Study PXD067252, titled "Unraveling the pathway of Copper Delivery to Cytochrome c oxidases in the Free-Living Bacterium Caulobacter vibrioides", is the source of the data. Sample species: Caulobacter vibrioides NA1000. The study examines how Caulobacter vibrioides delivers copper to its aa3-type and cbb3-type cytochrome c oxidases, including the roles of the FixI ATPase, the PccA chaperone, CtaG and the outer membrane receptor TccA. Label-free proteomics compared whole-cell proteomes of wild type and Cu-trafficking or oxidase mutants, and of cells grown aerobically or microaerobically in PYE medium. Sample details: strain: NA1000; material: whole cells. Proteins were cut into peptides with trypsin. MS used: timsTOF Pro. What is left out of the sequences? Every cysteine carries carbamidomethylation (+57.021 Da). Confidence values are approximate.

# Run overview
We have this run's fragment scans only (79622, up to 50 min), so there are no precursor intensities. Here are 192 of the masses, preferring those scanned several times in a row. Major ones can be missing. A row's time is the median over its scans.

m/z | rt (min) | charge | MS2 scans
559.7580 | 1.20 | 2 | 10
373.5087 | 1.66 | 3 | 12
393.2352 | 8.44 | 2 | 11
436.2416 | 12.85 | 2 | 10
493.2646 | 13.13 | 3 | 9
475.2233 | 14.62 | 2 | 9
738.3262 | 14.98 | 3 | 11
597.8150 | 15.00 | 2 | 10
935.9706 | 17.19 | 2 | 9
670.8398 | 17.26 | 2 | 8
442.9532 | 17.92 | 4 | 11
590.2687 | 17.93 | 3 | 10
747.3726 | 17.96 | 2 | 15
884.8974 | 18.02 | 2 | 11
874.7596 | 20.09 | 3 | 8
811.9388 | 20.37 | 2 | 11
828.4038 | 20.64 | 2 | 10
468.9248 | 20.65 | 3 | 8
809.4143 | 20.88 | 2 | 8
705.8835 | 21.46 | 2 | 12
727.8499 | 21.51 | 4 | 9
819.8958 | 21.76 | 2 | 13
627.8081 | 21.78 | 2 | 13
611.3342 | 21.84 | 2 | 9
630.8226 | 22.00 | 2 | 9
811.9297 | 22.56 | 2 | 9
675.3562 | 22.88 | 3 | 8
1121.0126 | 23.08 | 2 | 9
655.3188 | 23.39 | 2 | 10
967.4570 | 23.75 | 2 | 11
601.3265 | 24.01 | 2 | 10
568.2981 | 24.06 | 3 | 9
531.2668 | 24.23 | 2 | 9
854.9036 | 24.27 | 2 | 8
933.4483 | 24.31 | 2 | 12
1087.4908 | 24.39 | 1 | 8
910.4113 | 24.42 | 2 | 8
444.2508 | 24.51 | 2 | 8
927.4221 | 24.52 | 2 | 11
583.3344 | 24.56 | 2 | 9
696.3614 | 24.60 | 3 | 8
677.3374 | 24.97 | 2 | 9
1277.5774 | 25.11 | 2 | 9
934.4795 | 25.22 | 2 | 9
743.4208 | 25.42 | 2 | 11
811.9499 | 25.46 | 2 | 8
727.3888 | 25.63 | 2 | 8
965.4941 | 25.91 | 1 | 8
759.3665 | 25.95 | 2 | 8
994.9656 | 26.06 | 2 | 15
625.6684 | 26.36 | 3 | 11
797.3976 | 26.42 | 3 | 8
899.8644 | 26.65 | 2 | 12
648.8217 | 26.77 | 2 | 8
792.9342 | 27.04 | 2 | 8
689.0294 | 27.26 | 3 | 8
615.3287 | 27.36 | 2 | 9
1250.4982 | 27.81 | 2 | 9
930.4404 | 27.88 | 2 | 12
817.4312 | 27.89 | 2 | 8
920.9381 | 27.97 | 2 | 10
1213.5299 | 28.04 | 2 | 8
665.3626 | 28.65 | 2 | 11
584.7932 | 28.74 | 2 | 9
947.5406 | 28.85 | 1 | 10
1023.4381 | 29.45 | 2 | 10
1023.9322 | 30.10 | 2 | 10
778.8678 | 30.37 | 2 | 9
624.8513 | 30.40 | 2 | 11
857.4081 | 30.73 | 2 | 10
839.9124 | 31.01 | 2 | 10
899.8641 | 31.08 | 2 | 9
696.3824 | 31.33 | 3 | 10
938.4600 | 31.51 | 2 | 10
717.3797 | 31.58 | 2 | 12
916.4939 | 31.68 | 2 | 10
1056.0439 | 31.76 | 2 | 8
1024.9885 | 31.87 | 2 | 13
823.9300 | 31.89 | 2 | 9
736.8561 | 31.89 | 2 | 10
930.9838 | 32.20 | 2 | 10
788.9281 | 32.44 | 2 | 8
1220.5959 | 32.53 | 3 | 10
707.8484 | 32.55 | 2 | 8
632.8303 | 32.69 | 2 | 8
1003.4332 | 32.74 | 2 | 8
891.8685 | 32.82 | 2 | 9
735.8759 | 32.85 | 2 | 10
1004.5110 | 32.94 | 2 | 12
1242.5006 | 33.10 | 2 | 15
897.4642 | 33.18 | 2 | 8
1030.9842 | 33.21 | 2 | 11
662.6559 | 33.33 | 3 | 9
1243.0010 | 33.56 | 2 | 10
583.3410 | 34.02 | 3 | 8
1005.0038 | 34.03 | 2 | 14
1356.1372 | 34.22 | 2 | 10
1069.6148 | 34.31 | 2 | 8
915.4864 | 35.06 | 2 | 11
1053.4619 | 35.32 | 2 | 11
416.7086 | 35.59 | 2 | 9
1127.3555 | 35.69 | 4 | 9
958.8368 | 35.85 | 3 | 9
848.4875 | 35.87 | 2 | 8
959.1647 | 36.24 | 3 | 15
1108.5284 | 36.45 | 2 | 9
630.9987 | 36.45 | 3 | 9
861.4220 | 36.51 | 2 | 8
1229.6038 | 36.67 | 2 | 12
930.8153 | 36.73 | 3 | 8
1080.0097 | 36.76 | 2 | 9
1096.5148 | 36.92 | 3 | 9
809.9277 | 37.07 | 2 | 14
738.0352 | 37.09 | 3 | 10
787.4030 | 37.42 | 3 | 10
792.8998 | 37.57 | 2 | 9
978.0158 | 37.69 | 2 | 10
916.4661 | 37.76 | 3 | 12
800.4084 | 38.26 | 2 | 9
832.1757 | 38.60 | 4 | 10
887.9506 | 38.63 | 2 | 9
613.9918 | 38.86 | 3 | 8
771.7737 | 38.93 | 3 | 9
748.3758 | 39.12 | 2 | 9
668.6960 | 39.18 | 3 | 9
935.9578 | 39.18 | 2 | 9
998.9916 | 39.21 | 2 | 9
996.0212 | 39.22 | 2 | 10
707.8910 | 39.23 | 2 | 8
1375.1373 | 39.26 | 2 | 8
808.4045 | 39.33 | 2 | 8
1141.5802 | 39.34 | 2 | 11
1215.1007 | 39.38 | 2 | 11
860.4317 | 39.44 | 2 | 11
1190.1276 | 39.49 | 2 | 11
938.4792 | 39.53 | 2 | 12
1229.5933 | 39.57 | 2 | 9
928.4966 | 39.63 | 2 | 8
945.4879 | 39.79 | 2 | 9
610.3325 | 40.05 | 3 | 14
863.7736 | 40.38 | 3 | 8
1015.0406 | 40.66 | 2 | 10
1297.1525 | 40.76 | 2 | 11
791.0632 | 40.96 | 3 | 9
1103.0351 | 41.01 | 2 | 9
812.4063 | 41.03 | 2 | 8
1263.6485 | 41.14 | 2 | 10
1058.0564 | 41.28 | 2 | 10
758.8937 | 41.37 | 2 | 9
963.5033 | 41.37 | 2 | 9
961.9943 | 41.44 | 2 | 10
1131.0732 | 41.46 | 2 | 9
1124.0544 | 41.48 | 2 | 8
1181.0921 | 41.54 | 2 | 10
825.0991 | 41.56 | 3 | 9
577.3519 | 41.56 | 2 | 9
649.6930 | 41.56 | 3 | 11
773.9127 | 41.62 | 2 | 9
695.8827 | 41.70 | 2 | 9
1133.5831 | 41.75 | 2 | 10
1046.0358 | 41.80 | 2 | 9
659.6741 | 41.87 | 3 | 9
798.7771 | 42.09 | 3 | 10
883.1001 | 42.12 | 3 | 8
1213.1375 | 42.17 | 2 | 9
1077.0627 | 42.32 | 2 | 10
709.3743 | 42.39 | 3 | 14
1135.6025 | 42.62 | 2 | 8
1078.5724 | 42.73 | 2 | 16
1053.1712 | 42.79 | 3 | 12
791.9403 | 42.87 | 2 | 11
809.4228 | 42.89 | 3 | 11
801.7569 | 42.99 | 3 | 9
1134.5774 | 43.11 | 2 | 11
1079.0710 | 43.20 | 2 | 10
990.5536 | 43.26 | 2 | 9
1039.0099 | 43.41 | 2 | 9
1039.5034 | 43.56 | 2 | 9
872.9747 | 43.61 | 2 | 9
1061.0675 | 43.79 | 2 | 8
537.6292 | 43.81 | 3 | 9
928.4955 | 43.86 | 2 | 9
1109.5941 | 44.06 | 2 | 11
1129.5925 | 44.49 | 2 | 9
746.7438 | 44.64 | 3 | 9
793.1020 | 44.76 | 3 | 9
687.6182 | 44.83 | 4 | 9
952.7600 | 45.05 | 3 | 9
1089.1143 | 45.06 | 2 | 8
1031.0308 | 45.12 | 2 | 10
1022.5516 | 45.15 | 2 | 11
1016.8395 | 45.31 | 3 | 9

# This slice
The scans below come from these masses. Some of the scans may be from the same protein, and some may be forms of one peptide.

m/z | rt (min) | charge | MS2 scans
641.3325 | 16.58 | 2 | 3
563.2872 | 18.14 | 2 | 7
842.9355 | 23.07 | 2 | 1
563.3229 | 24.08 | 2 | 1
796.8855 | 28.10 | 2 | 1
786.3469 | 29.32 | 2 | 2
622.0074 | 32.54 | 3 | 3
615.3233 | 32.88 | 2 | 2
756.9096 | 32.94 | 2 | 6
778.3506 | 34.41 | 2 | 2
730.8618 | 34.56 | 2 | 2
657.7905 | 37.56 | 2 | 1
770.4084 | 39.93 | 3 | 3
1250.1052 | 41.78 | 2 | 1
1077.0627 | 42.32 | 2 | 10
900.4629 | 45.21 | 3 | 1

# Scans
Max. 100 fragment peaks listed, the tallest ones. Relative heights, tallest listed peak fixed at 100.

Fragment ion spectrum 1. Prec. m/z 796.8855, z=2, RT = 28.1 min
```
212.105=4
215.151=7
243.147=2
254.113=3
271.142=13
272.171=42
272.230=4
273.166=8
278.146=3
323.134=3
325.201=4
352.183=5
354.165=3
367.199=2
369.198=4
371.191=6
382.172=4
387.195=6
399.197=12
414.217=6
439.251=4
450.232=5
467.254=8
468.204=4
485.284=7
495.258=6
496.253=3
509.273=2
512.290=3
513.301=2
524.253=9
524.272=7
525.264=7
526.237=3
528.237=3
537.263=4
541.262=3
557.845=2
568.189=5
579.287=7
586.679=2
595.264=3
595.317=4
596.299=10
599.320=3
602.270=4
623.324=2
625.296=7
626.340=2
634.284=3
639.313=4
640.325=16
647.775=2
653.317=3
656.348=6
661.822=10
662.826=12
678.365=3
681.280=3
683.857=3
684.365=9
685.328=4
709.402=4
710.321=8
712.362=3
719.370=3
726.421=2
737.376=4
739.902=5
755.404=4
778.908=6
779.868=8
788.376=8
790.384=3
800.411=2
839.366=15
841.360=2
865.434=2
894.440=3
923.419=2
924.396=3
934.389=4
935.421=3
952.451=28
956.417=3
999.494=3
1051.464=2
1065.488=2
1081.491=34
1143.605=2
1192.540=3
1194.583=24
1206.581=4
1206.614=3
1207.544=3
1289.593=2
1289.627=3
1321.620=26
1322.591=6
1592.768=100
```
Fragment annotation: 272.171 y2+ +PR | 387.195 y3+ +D | 524.253 y4+ +H | 710.321 y6+ +DA | 839.366 y7+ +E | 952.451 y8+ +I | 1081.491 y9+ +E | 1194.583 y10+ +L | 661.822 y11++ +Q | 271.142 b3+ +NGV | 399.197 b4+ +Q | 512.290 b5+ +L | 1206.581 b11+ | 1321.620 b12+ +D | 935.421 y8-NH3+ | 653.317 y11-NH3++ | 254.113 b3-NH3+ | 382.172 b4-NH3+ | 495.258 b5-NH3+ | 623.324 b6-H2O+ | 737.376 b7-NH3+ | 865.434 b8-H2O+ | 243.147 a3+ | 788.376 prec-NH3++ | 1592.768 prec+ | 371.191 QLE internal
Sequence: NGVQLEIEDAHDPR
Match confidence: near certain, 99%

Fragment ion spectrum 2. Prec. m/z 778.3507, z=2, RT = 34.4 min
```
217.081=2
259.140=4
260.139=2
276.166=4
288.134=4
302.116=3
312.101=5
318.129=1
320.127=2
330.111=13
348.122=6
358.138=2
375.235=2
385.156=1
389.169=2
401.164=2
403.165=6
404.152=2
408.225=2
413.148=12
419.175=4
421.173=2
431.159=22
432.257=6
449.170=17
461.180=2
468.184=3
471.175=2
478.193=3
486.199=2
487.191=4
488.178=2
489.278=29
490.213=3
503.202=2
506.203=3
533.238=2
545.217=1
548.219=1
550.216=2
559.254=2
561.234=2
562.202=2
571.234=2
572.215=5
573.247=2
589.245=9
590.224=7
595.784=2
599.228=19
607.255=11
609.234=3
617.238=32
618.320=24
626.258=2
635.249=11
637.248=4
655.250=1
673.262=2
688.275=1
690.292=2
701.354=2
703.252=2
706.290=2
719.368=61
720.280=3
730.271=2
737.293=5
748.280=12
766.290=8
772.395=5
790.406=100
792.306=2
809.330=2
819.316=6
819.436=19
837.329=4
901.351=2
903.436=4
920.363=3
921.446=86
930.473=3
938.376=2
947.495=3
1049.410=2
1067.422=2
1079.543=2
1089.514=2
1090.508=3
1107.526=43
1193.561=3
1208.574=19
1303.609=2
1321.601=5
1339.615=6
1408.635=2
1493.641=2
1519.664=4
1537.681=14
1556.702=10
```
Fragment annotation: 276.166 y2+ +TR | 375.235 y3+ +V | 432.257 y4+ +G | 489.278 y5+ +G | 618.320 y6+ +E | 719.368 y7+ +T | 790.406 y8+ +A | 921.446 y9+ +M | 1107.526 y10+ +W | 1208.574 y11+ +T | 1339.615 y12+ +M | 217.081 b2+ +ES | 348.122 b3+ +M | 449.170 b4+ +T | 635.249 b5+ +W | 766.290 b6+ +M | 837.329 b7+ +A | 938.376 b8+ +T | 1067.422 b9+ +E | 259.140 y2-NH3+ | 701.354 y7-H2O+ | 772.395 y8-H2O+ | 903.436 y9-H2O+ | 1089.514 y10-H2O+ | 1090.508 y10-NH3+ | 595.784 y11-H2O++ | 1321.601 y12-H2O+ | 1408.635 y13-H2O+ | 330.111 b3-H2O+ | 431.159 b4-H2O+ | 617.238 b5-H2O+ | 748.280 b6-H2O+ | 819.316 b7-H2O+ | 920.363 b8-H2O+ | 1049.410 b9-H2O+ | 320.127 a3+ | 421.173 a4+ | 607.255 a5+ | 809.330 a7+ | 260.139 TW-CO internal | 288.134 TW internal | 318.129 WM internal | 401.164 MTW-H2O internal | 419.175 MTW internal | 490.213 TWMA internal | 550.216 MTWM internal
Sequence: ESMTWMATEGGVTR
Match confidence: near certain, 99%
Another precursor seems to contribute: FSQDMQPTNVFGGK [z=2] - 408.225 y4+ | 478.193 b4+ | 609.234 b5+ | 737.293 b6+ | 819.436 y8+ | 947.495 y9+ | 1193.561 y11+

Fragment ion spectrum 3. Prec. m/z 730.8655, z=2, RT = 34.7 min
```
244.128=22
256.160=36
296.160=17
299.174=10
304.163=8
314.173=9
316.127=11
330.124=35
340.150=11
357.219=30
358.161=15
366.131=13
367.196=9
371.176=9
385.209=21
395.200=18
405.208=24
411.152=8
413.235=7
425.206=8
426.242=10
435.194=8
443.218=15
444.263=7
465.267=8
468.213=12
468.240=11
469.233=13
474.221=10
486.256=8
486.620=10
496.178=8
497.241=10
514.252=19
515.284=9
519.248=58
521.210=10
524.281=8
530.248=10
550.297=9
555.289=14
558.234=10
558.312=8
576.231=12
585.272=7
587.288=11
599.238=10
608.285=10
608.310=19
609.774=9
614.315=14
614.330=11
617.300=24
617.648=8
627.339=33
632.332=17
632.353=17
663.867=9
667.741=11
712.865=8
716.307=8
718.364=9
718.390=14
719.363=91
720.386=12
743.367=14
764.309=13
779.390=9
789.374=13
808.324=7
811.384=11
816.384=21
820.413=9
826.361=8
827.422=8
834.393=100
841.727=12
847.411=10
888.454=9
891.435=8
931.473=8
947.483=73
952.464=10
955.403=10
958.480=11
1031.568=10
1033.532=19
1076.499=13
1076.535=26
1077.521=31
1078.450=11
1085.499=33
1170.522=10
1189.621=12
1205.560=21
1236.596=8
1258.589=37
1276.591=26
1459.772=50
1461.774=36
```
Fragment annotation: 304.163 y2+ +ER | 405.208 y3+ +T | 519.248 y4+ +N | 632.332 y5+ +L | 719.363 y6+ +S | 834.393 y7+ +D | 947.483 y8+ +L | 1076.535 y9+ +E | 1205.560 y10+ +E | 1276.591 y11+ +A | 385.209 b4+ | 514.252 b5+ +E | 627.339 b6+ +L | 614.330 y5-H2O+ | 816.384 y7-H2O+ | 530.248 y9-NH3++ | 1258.589 y11-H2O+ | 367.196 b4-H2O+ | 811.384 b8-H2O+ | 486.256 a5+ | 296.160 LAE-H2O internal | 314.173 LAE internal | 340.150 ELD-H2O internal | 358.161 ELD internal
Sequence: ALAEELDSLNTER
Match confidence: near certain, 99%

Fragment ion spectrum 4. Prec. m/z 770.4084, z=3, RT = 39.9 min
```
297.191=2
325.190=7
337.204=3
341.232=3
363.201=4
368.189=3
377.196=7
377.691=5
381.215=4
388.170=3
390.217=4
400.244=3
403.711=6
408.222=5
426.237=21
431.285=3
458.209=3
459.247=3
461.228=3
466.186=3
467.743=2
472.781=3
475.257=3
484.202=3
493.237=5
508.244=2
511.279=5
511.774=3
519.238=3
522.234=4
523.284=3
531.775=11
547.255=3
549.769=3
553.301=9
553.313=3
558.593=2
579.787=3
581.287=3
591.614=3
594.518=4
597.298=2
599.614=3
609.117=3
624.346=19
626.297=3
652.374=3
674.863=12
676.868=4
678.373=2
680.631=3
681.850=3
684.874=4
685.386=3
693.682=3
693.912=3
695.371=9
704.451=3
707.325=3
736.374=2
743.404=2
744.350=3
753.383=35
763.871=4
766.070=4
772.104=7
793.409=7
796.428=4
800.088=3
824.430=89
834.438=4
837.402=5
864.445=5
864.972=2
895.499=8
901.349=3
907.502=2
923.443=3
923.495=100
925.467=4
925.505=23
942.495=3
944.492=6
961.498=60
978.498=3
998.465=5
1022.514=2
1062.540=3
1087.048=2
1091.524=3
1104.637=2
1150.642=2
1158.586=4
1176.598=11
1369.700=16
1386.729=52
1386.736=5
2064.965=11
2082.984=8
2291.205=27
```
Fragment annotation: 678.373 y6+ | 793.409 y7+ +D | 864.445 y8+ +A | 961.498 y9+ +P | 1062.540 y10+ +T | 531.775 y10++ | 1176.598 y11+ +N | 1386.729 y13+ +PL | 743.404 y14++ +V | 341.232 b3+ +RIA | 553.313 b5+ +PD | 624.346 b6+ +A | 753.383 b7+ +E | 377.196 b7++ | 824.430 b8+ +A | 923.495 b9+ +V | 674.863 b13++ | 1158.586 y11-H2O+ | 579.787 y11-H2O++ | 1369.700 y13-NH3+ | 684.874 y13-H2O++ | 834.438 y16-H2O++ | 736.374 b7-NH3+ | 368.189 b7-H2O++ | 403.711 b8-H2O++ | 796.428 a8+ | 895.499 a9+ | 325.190 PLN internal | 426.237 PLNT internal | 484.202 PDAEA internal | 523.284 PLNTP internal
Sequence: RIAPDAEAVPLNTPADLEAFAK
Match confidence: near certain, 99%

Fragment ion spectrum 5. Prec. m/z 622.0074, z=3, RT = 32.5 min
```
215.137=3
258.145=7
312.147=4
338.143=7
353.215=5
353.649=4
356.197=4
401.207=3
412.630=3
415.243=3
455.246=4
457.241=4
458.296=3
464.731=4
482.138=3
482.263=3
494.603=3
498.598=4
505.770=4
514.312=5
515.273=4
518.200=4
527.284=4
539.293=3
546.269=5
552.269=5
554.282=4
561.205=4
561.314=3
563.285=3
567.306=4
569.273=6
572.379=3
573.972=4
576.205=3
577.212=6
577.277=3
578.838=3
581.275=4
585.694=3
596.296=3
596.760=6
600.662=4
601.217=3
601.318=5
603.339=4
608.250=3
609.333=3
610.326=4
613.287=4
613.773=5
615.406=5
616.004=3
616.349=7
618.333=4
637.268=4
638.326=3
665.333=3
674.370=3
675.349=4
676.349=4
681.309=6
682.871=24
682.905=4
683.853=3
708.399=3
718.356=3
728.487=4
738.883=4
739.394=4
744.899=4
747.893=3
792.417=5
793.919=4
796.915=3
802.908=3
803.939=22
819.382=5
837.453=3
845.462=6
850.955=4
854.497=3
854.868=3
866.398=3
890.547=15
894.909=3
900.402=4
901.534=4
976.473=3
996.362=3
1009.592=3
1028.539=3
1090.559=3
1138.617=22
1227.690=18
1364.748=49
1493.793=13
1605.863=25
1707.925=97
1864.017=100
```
Fragment annotation: 458.296 y4+ | 890.547 y7+ +YLR | 514.312 y8++ +H | 578.838 y9++ +E | 1227.690 y10+ +A | 1364.748 y11+ +H | 682.871 y11++ | 1493.793 y12+ +E | 803.939 y13++ +L | 1707.925 y14+ +T | 258.145 b3+ +GVT | 569.273 b10++ | 802.908 b14++ | 1009.592 y8-H2O+ | 674.370 y11-NH3++ | 738.883 y12-NH3++ | 845.462 y14-H2O++ | 353.215 b4-H2O+ | 482.263 b5-H2O+ | 793.919 b14-H2O++ | 850.955 b15-NH3++ | 616.004 prec-H2O+++ | 1864.017 prec+ | 215.137 TL internal
Sequence: GVTLEHAEHYLRPTLK
Match confidence: near certain, 99%

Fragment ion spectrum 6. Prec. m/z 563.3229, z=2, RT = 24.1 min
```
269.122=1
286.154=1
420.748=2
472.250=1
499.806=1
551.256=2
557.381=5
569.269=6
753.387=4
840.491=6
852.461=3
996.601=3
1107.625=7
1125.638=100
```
Fragment annotation: 557.381 y5+ | 840.491 y8+ +PAD | 420.748 y8++ | 996.601 y9+ +R | 286.154 b2+ +ER | 569.269 b5+ +PAD | 753.387 b7+ +LA | 852.461 b8+ +V | 269.122 b2-NH3+ | 551.256 b5-H2O+ | 1125.638 prec+
Sequence: ERPADLAVVR
Match confidence: near certain, 99%

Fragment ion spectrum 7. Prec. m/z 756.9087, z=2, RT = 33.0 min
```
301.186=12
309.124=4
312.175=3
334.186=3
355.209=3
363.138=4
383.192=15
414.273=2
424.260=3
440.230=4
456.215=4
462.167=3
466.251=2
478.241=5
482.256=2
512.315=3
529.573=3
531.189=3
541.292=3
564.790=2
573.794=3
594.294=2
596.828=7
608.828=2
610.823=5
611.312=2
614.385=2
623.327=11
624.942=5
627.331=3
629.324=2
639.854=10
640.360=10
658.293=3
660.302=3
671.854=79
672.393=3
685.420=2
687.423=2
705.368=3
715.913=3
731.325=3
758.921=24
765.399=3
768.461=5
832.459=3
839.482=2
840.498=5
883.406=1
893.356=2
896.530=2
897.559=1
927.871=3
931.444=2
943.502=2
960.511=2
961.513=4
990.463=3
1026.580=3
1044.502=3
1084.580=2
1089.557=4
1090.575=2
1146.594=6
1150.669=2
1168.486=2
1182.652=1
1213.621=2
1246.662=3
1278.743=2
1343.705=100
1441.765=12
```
Fragment annotation: 301.186 y3+ +GPK | 414.273 y4+ +I | 614.385 y6+ +SL | 685.420 y7+ +A | 832.459 y8+ +M(+15.99) | 960.511 y10+ +GA | 1089.557 y11+ +E | 1146.594 y12+ +G | 573.794 y12++ | 623.327 y13++ +V | 671.854 y14++ +P | 1441.765 y15+ +V | 424.260 b5+ | 768.461 y8-CH4SO+ | 943.502 y10-NH3+ | 564.790 y12-H2O++ | 639.854 y14-CH4SO++ | 383.192 PVGE internal | 640.360 y14-CH4SO++ isotope
Sequence: AVPVGEGAM(+15.99)ASLIGPK
Match confidence: near certain, 99%

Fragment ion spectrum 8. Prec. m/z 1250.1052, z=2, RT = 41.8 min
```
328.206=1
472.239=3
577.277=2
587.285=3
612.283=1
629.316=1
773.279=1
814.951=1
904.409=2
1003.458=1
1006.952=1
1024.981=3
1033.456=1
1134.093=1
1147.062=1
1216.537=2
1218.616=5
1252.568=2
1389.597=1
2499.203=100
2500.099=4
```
Fragment annotation: 587.285 y5+ | 2499.203 prec+
Sequence: TPGVICGAM(+15.99)AADCAPVLLVDPEAR
Match confidence: toss-up, 60%
Not ruled out: anything else (toss-up, 40%)

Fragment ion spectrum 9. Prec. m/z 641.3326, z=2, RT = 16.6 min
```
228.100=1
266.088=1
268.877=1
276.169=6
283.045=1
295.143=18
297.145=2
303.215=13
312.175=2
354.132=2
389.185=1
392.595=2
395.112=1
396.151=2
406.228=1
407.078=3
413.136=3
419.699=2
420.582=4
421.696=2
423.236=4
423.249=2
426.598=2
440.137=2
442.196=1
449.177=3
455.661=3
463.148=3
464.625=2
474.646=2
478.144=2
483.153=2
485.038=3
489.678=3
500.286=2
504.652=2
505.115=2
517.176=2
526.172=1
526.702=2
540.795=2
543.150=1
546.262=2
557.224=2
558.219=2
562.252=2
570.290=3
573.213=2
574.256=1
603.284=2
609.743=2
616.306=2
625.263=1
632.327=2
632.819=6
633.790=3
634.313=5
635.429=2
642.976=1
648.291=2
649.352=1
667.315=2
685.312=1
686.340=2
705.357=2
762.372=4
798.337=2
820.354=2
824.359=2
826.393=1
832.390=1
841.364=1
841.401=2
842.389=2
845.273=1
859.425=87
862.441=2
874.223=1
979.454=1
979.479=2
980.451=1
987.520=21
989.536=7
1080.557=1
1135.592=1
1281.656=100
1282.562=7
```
Fragment annotation: 303.215 y2+ +KR | 634.313 y5+ +SED | 705.357 y6+ +A | 762.372 y7+ +G | 859.425 y8+ +P | 987.520 y9+ +K | 295.143 b2+ +FF | 423.236 b3+ +K | 979.454 b9+ | 616.306 y5-H2O+ | 842.389 y8-NH3+ | 421.696 y8-NH3++ | 632.327 prec-H2O++ | 632.819 prec-NH3++ | 1281.656 prec+ | 276.169 FK internal | 980.451 b9+ isotope
Sequence: FFKPGASEDKR
Match confidence: near certain, 99%

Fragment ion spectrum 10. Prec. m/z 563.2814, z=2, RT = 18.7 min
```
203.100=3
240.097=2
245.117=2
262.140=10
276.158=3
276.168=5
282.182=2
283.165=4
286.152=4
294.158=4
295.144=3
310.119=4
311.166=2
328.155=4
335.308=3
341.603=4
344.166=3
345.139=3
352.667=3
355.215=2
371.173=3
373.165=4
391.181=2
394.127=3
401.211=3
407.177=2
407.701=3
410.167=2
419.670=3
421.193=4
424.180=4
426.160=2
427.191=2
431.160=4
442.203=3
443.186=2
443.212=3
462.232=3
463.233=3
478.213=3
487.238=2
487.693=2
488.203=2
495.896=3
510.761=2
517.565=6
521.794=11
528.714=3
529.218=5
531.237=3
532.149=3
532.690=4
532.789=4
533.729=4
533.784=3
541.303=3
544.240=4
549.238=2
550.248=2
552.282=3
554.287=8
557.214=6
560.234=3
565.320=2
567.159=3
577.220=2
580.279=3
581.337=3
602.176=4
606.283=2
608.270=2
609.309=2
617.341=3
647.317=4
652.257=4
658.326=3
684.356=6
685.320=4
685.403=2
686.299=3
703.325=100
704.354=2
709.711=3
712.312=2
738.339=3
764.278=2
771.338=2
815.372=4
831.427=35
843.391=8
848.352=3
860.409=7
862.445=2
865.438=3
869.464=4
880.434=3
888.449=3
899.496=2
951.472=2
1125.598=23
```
Relative to scan 9, this peptide measures about 156.10 Da lighter. Shared peaks include that scan's b2+. Shifted by that mass: scan 9's y5+ to 478.213 (y4+ here), y7+ to 606.283 (y6+ here), y8+ to 703.325 (y7+ here), y9+ to 831.427 (y8+ here).
Fragment annotation: 262.140 y2+ +DK | 391.181 y3+ +E | 478.213 y4+ +S | 606.283 y6+ +GA | 703.325 y7+ +P | 831.427 y8+ +K | 295.144 b2+ +FF | 245.117 y2-NH3+ | 373.165 y3-H2O+ | 531.237 y5-H2O+ | 685.320 y7-H2O+ | 686.299 y7-NH3+ | 407.701 y8-NH3++ | 554.287 prec-H2O++ | 345.139 GASE internal
Sequence: FFKPGASEDK
Match confidence: near certain, 99%

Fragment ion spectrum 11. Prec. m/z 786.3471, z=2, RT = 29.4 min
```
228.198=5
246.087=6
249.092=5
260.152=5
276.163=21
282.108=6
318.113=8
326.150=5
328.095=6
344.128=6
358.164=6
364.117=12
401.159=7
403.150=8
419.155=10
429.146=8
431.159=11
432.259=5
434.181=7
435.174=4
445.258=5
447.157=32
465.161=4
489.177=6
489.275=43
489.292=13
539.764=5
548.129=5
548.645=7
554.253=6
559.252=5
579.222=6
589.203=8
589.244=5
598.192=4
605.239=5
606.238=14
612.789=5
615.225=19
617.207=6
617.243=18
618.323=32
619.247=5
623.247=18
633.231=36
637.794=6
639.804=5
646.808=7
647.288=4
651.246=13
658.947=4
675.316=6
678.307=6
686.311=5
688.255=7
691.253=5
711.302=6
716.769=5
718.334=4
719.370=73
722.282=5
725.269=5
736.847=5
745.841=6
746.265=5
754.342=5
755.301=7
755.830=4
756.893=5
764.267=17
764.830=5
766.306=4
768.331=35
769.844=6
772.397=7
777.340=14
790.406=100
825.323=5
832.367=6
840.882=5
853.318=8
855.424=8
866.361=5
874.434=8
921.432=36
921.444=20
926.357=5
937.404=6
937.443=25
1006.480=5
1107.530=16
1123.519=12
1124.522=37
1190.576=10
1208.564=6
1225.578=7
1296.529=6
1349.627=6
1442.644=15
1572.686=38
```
Compared with scan 2, this peptide measures about 15.99 Da heavier. Shared peaks include scan 2's y4+, y5+, y6+, y7+, y8+, y9+, y10+ and y11+. Shifted by that mass: scan 2's b3+ to 364.117, b4+ to 465.161, b5+ to 651.246, b7+ to 853.318.
Fragment annotation: 276.163 y2+ +TR | 432.259 y4+ +GV | 489.275 y5+ +G | 618.323 y6+ +E | 719.370 y7+ +T | 790.406 y8+ +A | 921.444 y9+ +M | 1107.530 y10+ +W | 1208.564 y11+ +T | 678.307 y12++ +M(+15.99) | 1442.644 y13+ +S | 364.117 b3+ +ESM(+15.99) | 465.161 b4+ +T | 651.246 b5+ +W | 853.318 b7+ +MA | 1296.529 b12+ | 772.397 y8-H2O+ | 1190.576 y11-H2O+ | 447.157 b4-H2O+ | 633.231 b5-H2O+ | 764.267 b6-H2O+ | 623.247 a5+ | 825.323 a7+ | 754.342 prec-CH4SO++ | 777.340 prec-H2O++ | 249.092 M(+15.99)T internal
Sequence: ESM(+15.99)TWMATEGGVTR
Match confidence: near certain, 99%

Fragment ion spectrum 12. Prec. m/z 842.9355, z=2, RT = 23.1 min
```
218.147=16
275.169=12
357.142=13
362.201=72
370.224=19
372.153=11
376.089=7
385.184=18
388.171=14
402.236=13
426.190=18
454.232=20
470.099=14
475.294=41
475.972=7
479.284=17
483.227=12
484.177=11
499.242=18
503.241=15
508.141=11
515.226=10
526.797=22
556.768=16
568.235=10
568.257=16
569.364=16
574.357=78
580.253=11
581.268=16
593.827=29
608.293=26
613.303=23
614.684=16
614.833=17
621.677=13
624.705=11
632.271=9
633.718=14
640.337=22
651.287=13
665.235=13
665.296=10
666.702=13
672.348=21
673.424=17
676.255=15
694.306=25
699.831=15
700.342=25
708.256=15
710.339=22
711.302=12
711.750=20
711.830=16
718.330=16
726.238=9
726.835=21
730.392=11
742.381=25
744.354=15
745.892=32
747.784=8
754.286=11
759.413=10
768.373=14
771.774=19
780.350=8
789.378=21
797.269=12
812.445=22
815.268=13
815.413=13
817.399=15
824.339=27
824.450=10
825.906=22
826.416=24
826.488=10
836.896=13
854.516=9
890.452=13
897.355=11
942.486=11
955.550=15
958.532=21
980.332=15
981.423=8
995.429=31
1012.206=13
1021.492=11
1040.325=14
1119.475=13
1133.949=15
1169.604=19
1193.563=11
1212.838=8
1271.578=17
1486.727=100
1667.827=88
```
Fragment annotation: 218.147 y2+ +AK | 275.169 y3+ +G | 362.201 y4+ +S | 475.294 y5+ +I | 574.357 y6+ +V | 673.424 y7+ +V | 958.532 y10+ +NGN | 1486.727 y15+ | 499.242 b5+ | 613.303 b6+ +N | 826.488 y9-H2O+ | 1169.604 y12-NH3+ | 699.831 y14-NH3++ | 824.339 b8-NH3+ | 995.429 b10-NH3+ | 1193.563 b12-NH3+ | 385.184 NGNV internal
Sequence: VVANDNNNGNVVISGAK
Match confidence: near certain, 99%

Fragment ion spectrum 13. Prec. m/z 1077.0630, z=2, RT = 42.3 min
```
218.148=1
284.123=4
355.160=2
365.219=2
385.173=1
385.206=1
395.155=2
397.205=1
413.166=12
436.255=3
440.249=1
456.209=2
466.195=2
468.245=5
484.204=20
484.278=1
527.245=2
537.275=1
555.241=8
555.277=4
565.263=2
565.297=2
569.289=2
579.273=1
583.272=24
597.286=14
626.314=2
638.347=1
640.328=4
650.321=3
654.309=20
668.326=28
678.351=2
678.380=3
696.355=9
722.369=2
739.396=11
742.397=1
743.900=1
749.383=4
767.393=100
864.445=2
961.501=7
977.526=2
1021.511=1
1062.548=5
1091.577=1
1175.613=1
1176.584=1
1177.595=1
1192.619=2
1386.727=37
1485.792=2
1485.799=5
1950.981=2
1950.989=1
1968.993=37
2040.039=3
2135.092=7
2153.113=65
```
Compared with scan 4, this peptide measures about 156.09 Da lighter. Recurring here: that scan's y6+, y9+, y10+, y11+ and y13+. Moved by the same mass: scan 4's b6+ to 468.245 (b5+ here), b7+ to 597.286 (b6+ here), b8+ to 668.326 (b7+ here), b9+ to 767.393 (b8+ here).
Fragment annotation: 218.148 y2+ +AK | 365.219 y3+ +F | 436.255 y4+ +A | 565.297 y5+ +E | 678.380 y6+ +L | 961.501 y9+ +PAD | 1062.548 y10+ +T | 1176.584 y11+ +N | 1386.727 y13+ +PL | 1485.792 y14+ +V | 1968.993 y19+ | 2040.039 y20+ +A | 397.205 b4+ | 468.245 b5+ +A | 597.286 b6+ +E | 668.326 b7+ +A | 767.393 b8+ +V | 864.445 b9+ +P | 977.526 b10+ +L | 1091.577 b11+ +N | 1192.619 b12+ +T | 1950.981 y19-H2O+ | 579.273 b6-H2O+ | 650.321 b7-H2O+ | 749.383 b8-H2O+ | 440.249 a5+ | 569.289 a6+ | 640.328 a7+ | 739.396 a8+ | 2153.113 prec+ | 284.123 APD internal | 355.160 APDA internal | 385.173 TPAD internal | 413.166 PDAE internal | 484.204 PDAEA internal | 583.272 PDAEAV internal | 1177.595 y11+ isotope
Sequence: IAPDAEAVPLNTPADLEAFAK
Match confidence: near certain, 99%

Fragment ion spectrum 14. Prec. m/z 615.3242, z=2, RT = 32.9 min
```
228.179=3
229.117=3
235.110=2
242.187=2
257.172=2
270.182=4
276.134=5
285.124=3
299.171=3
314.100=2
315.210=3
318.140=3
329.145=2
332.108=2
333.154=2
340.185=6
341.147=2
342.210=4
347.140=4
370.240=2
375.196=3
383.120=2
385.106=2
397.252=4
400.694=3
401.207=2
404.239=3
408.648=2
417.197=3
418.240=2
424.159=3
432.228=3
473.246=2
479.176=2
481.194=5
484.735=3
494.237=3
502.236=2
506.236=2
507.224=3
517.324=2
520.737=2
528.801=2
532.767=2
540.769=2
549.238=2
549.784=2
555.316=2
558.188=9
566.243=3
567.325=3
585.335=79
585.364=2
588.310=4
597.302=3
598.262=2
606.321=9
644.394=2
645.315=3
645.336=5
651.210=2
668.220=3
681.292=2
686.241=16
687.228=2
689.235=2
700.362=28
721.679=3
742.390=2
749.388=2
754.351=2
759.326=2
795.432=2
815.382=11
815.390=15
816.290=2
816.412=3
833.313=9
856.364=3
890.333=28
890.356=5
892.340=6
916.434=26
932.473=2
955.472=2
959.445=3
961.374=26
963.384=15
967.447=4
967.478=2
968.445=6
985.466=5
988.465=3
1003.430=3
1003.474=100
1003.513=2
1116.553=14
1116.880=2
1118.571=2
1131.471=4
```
Fragment annotation: 375.196 y3+ +EAR | 585.335 y5+ +PL | 700.362 y6+ +D | 815.390 y7+ +D | 916.434 y8+ +T | 1003.474 y9+ +S | 502.236 y9++ | 1116.553 y10+ +L | 645.315 b6+ | 567.325 y5-H2O+ | 985.466 y9-H2O+ | 549.784 y10-H2O++ | 397.252 b4-H2O+ | 606.321 prec-H2O++ | 314.100 TDD-H2O internal | 332.108 TDD internal | 340.185 PLE internal | 417.197 LSTD internal
Sequence: LLSTDDPLEAR
Match confidence: near certain, 99%

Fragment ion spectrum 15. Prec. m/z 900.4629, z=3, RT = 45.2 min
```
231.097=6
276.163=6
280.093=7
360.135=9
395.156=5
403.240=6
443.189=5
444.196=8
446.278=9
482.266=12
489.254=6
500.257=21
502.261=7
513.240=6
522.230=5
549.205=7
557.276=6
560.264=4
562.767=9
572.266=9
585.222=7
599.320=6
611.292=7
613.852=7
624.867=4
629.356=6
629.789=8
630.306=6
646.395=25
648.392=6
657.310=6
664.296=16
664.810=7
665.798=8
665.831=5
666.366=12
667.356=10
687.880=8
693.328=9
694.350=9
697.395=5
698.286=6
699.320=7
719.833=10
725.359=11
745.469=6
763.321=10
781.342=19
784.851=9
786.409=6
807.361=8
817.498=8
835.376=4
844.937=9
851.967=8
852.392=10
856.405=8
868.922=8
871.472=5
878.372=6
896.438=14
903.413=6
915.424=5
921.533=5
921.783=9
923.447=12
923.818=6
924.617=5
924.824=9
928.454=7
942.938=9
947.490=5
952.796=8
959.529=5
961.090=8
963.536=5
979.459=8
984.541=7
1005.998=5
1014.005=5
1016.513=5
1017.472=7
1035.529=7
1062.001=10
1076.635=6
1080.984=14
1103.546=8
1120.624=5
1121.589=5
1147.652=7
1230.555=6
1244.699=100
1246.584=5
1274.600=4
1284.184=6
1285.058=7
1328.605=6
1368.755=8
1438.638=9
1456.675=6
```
Fragment annotation: 276.163 y2+ +TR | 446.278 y4+ +AV | 646.395 y6+ +SL | 745.469 y7+ +V | 963.536 y9+ +M(+15.99)A | 482.266 y9++ | 1147.652 y11+ +AL | 1244.699 y12+ +P | 585.222 b6+ | 698.286 b7+ +L | 629.356 y6-NH3+ | 613.852 y12-H2O++ | 395.156 b4-H2O+ | 781.342 b8-H2O+ | 1438.638 b14-NH3+ | 443.189 ENAQ internal | 500.257 PALM(+15.99)A internal
Sequence: EGPEGDLTLTENAQPALM(+15.99)AVSLAVTR
Match confidence: very likely, 90%

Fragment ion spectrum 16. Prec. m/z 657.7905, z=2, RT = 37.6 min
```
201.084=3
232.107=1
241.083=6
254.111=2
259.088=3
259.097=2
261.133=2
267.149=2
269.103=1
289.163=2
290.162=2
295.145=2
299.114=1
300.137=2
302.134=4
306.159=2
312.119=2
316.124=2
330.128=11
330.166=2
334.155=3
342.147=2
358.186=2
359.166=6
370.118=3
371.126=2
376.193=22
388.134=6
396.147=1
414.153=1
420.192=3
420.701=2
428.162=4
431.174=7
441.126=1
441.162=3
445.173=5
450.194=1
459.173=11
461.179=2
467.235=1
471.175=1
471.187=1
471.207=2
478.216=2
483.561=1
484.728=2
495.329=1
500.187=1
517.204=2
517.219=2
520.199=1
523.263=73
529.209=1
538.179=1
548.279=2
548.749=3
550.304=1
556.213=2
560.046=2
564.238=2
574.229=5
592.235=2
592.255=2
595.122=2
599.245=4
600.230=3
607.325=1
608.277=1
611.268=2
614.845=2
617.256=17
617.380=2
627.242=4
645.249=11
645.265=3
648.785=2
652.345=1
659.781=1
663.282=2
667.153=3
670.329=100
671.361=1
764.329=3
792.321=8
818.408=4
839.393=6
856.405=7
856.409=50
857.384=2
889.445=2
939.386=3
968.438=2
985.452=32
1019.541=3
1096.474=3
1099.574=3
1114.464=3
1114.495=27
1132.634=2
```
Fragment annotation: 289.163 y2+ +NR | 376.193 y3+ +S | 523.263 y4+ +F | 670.329 y5+ +F | 856.409 y6+ +W | 985.452 y7+ +E | 1114.495 y8+ +E | 201.084 b2+ +AE | 330.128 b3+ +E | 459.173 b4+ +E | 645.249 b5+ +W | 792.321 b6+ +F | 939.386 b7+ +F | 358.186 y3-H2O+ | 359.166 y3-NH3+ | 839.393 y6-NH3+ | 420.192 y6-NH3++ | 968.438 y7-NH3+ | 1096.474 y8-H2O+ | 548.749 y8-H2O++ | 312.119 b3-H2O+ | 441.162 b4-H2O+ | 627.242 b5-H2O+ | 302.134 a3+ | 431.174 a4+ | 617.256 a5+ | 764.329 a6+ | 648.785 prec-H2O++ | 267.149 FF-CO internal | 295.145 FF internal | 306.159 WF-CO internal | 334.155 WF internal | 388.134 EEE internal | 445.173 EEW internal | 592.235 EEWF internal
Sequence: AEEEWFFSNR
Match confidence: near certain, 99%

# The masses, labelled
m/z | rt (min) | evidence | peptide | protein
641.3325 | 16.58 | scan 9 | FFKPGASEDKR | Purine nucleoside phosphorylase (A0A0H3C4W1)
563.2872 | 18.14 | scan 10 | FFKPGASEDK | Purine nucleoside phosphorylase (A0A0H3C4W1)
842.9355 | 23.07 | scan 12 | VVANDNNNGNVVISGAK | Malonyl CoA-acyl carrier protein transacylase (A0A0H3C853)
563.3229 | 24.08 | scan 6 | ERPADLAVVR | recJ
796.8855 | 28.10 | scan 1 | NGVQLEIEDAHDPR | recJ
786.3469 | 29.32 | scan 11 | ESM(+15.99)TWMATEGGVTR | Malonyl CoA-acyl carrier protein transacylase (A0A0H3C853)
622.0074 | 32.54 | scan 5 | GVTLEHAEHYLRPTLK | recJ
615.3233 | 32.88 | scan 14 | LLSTDDPLEAR | recJ
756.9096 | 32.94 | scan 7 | AVPVGEGAM(+15.99)ASLIGPK | Malonyl CoA-acyl carrier protein transacylase (A0A0H3C853)
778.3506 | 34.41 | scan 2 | ESMTWMATEGGVTR | Malonyl CoA-acyl carrier protein transacylase (A0A0H3C853)
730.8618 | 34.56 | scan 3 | ALAEELDSLNTER | recJ
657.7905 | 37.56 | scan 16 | AEEEWFFSNR | Purine nucleoside phosphorylase (A0A0H3C4W1)
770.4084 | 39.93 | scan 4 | RIAPDAEAVPLNTPADLEAFAK | Malonyl CoA-acyl carrier protein transacylase (A0A0H3C853)
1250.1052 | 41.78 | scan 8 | TPGVICGAM(+15.99)AADCAPVLLVDPEAR (uncertain) | Purine nucleoside phosphorylase (A0A0H3C4W1), if the peptide is right
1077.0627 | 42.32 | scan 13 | IAPDAEAVPLNTPADLEAFAK | Malonyl CoA-acyl carrier protein transacylase (A0A0H3C853)
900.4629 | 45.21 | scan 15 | EGPEGDLTLTENAQPALM(+15.99)AVSLAVTR | Malonyl CoA-acyl carrier protein transacylase (A0A0H3C853)

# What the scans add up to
- Scans 1, 3, 5, 6 and 14: 5 peptides of Single-stranded-DNA-specific exonuclease RecJ (recJ, A0A0H3C6L4). These scans cover residues 28-37, 57-72, 329-352 and 588-601 of its 606 residues.
- Scans 2, 4, 7, 11, 12, 13 and 15: 6 peptides of Malonyl CoA-acyl carrier protein transacylase (CCNA_01746, A0A0H3C853). These scans cover residues 49-74, 126-141, 161-177, 262-275 and 291-312 of its 314 residues.
- Scans 9, 10 and 16: 3 peptides of Purine nucleoside phosphorylase (CCNA_00523, A0A0H3C4W1). These scans cover residues 192-202 and 231-240 of its 261 residues. Scan 8 may belong here too.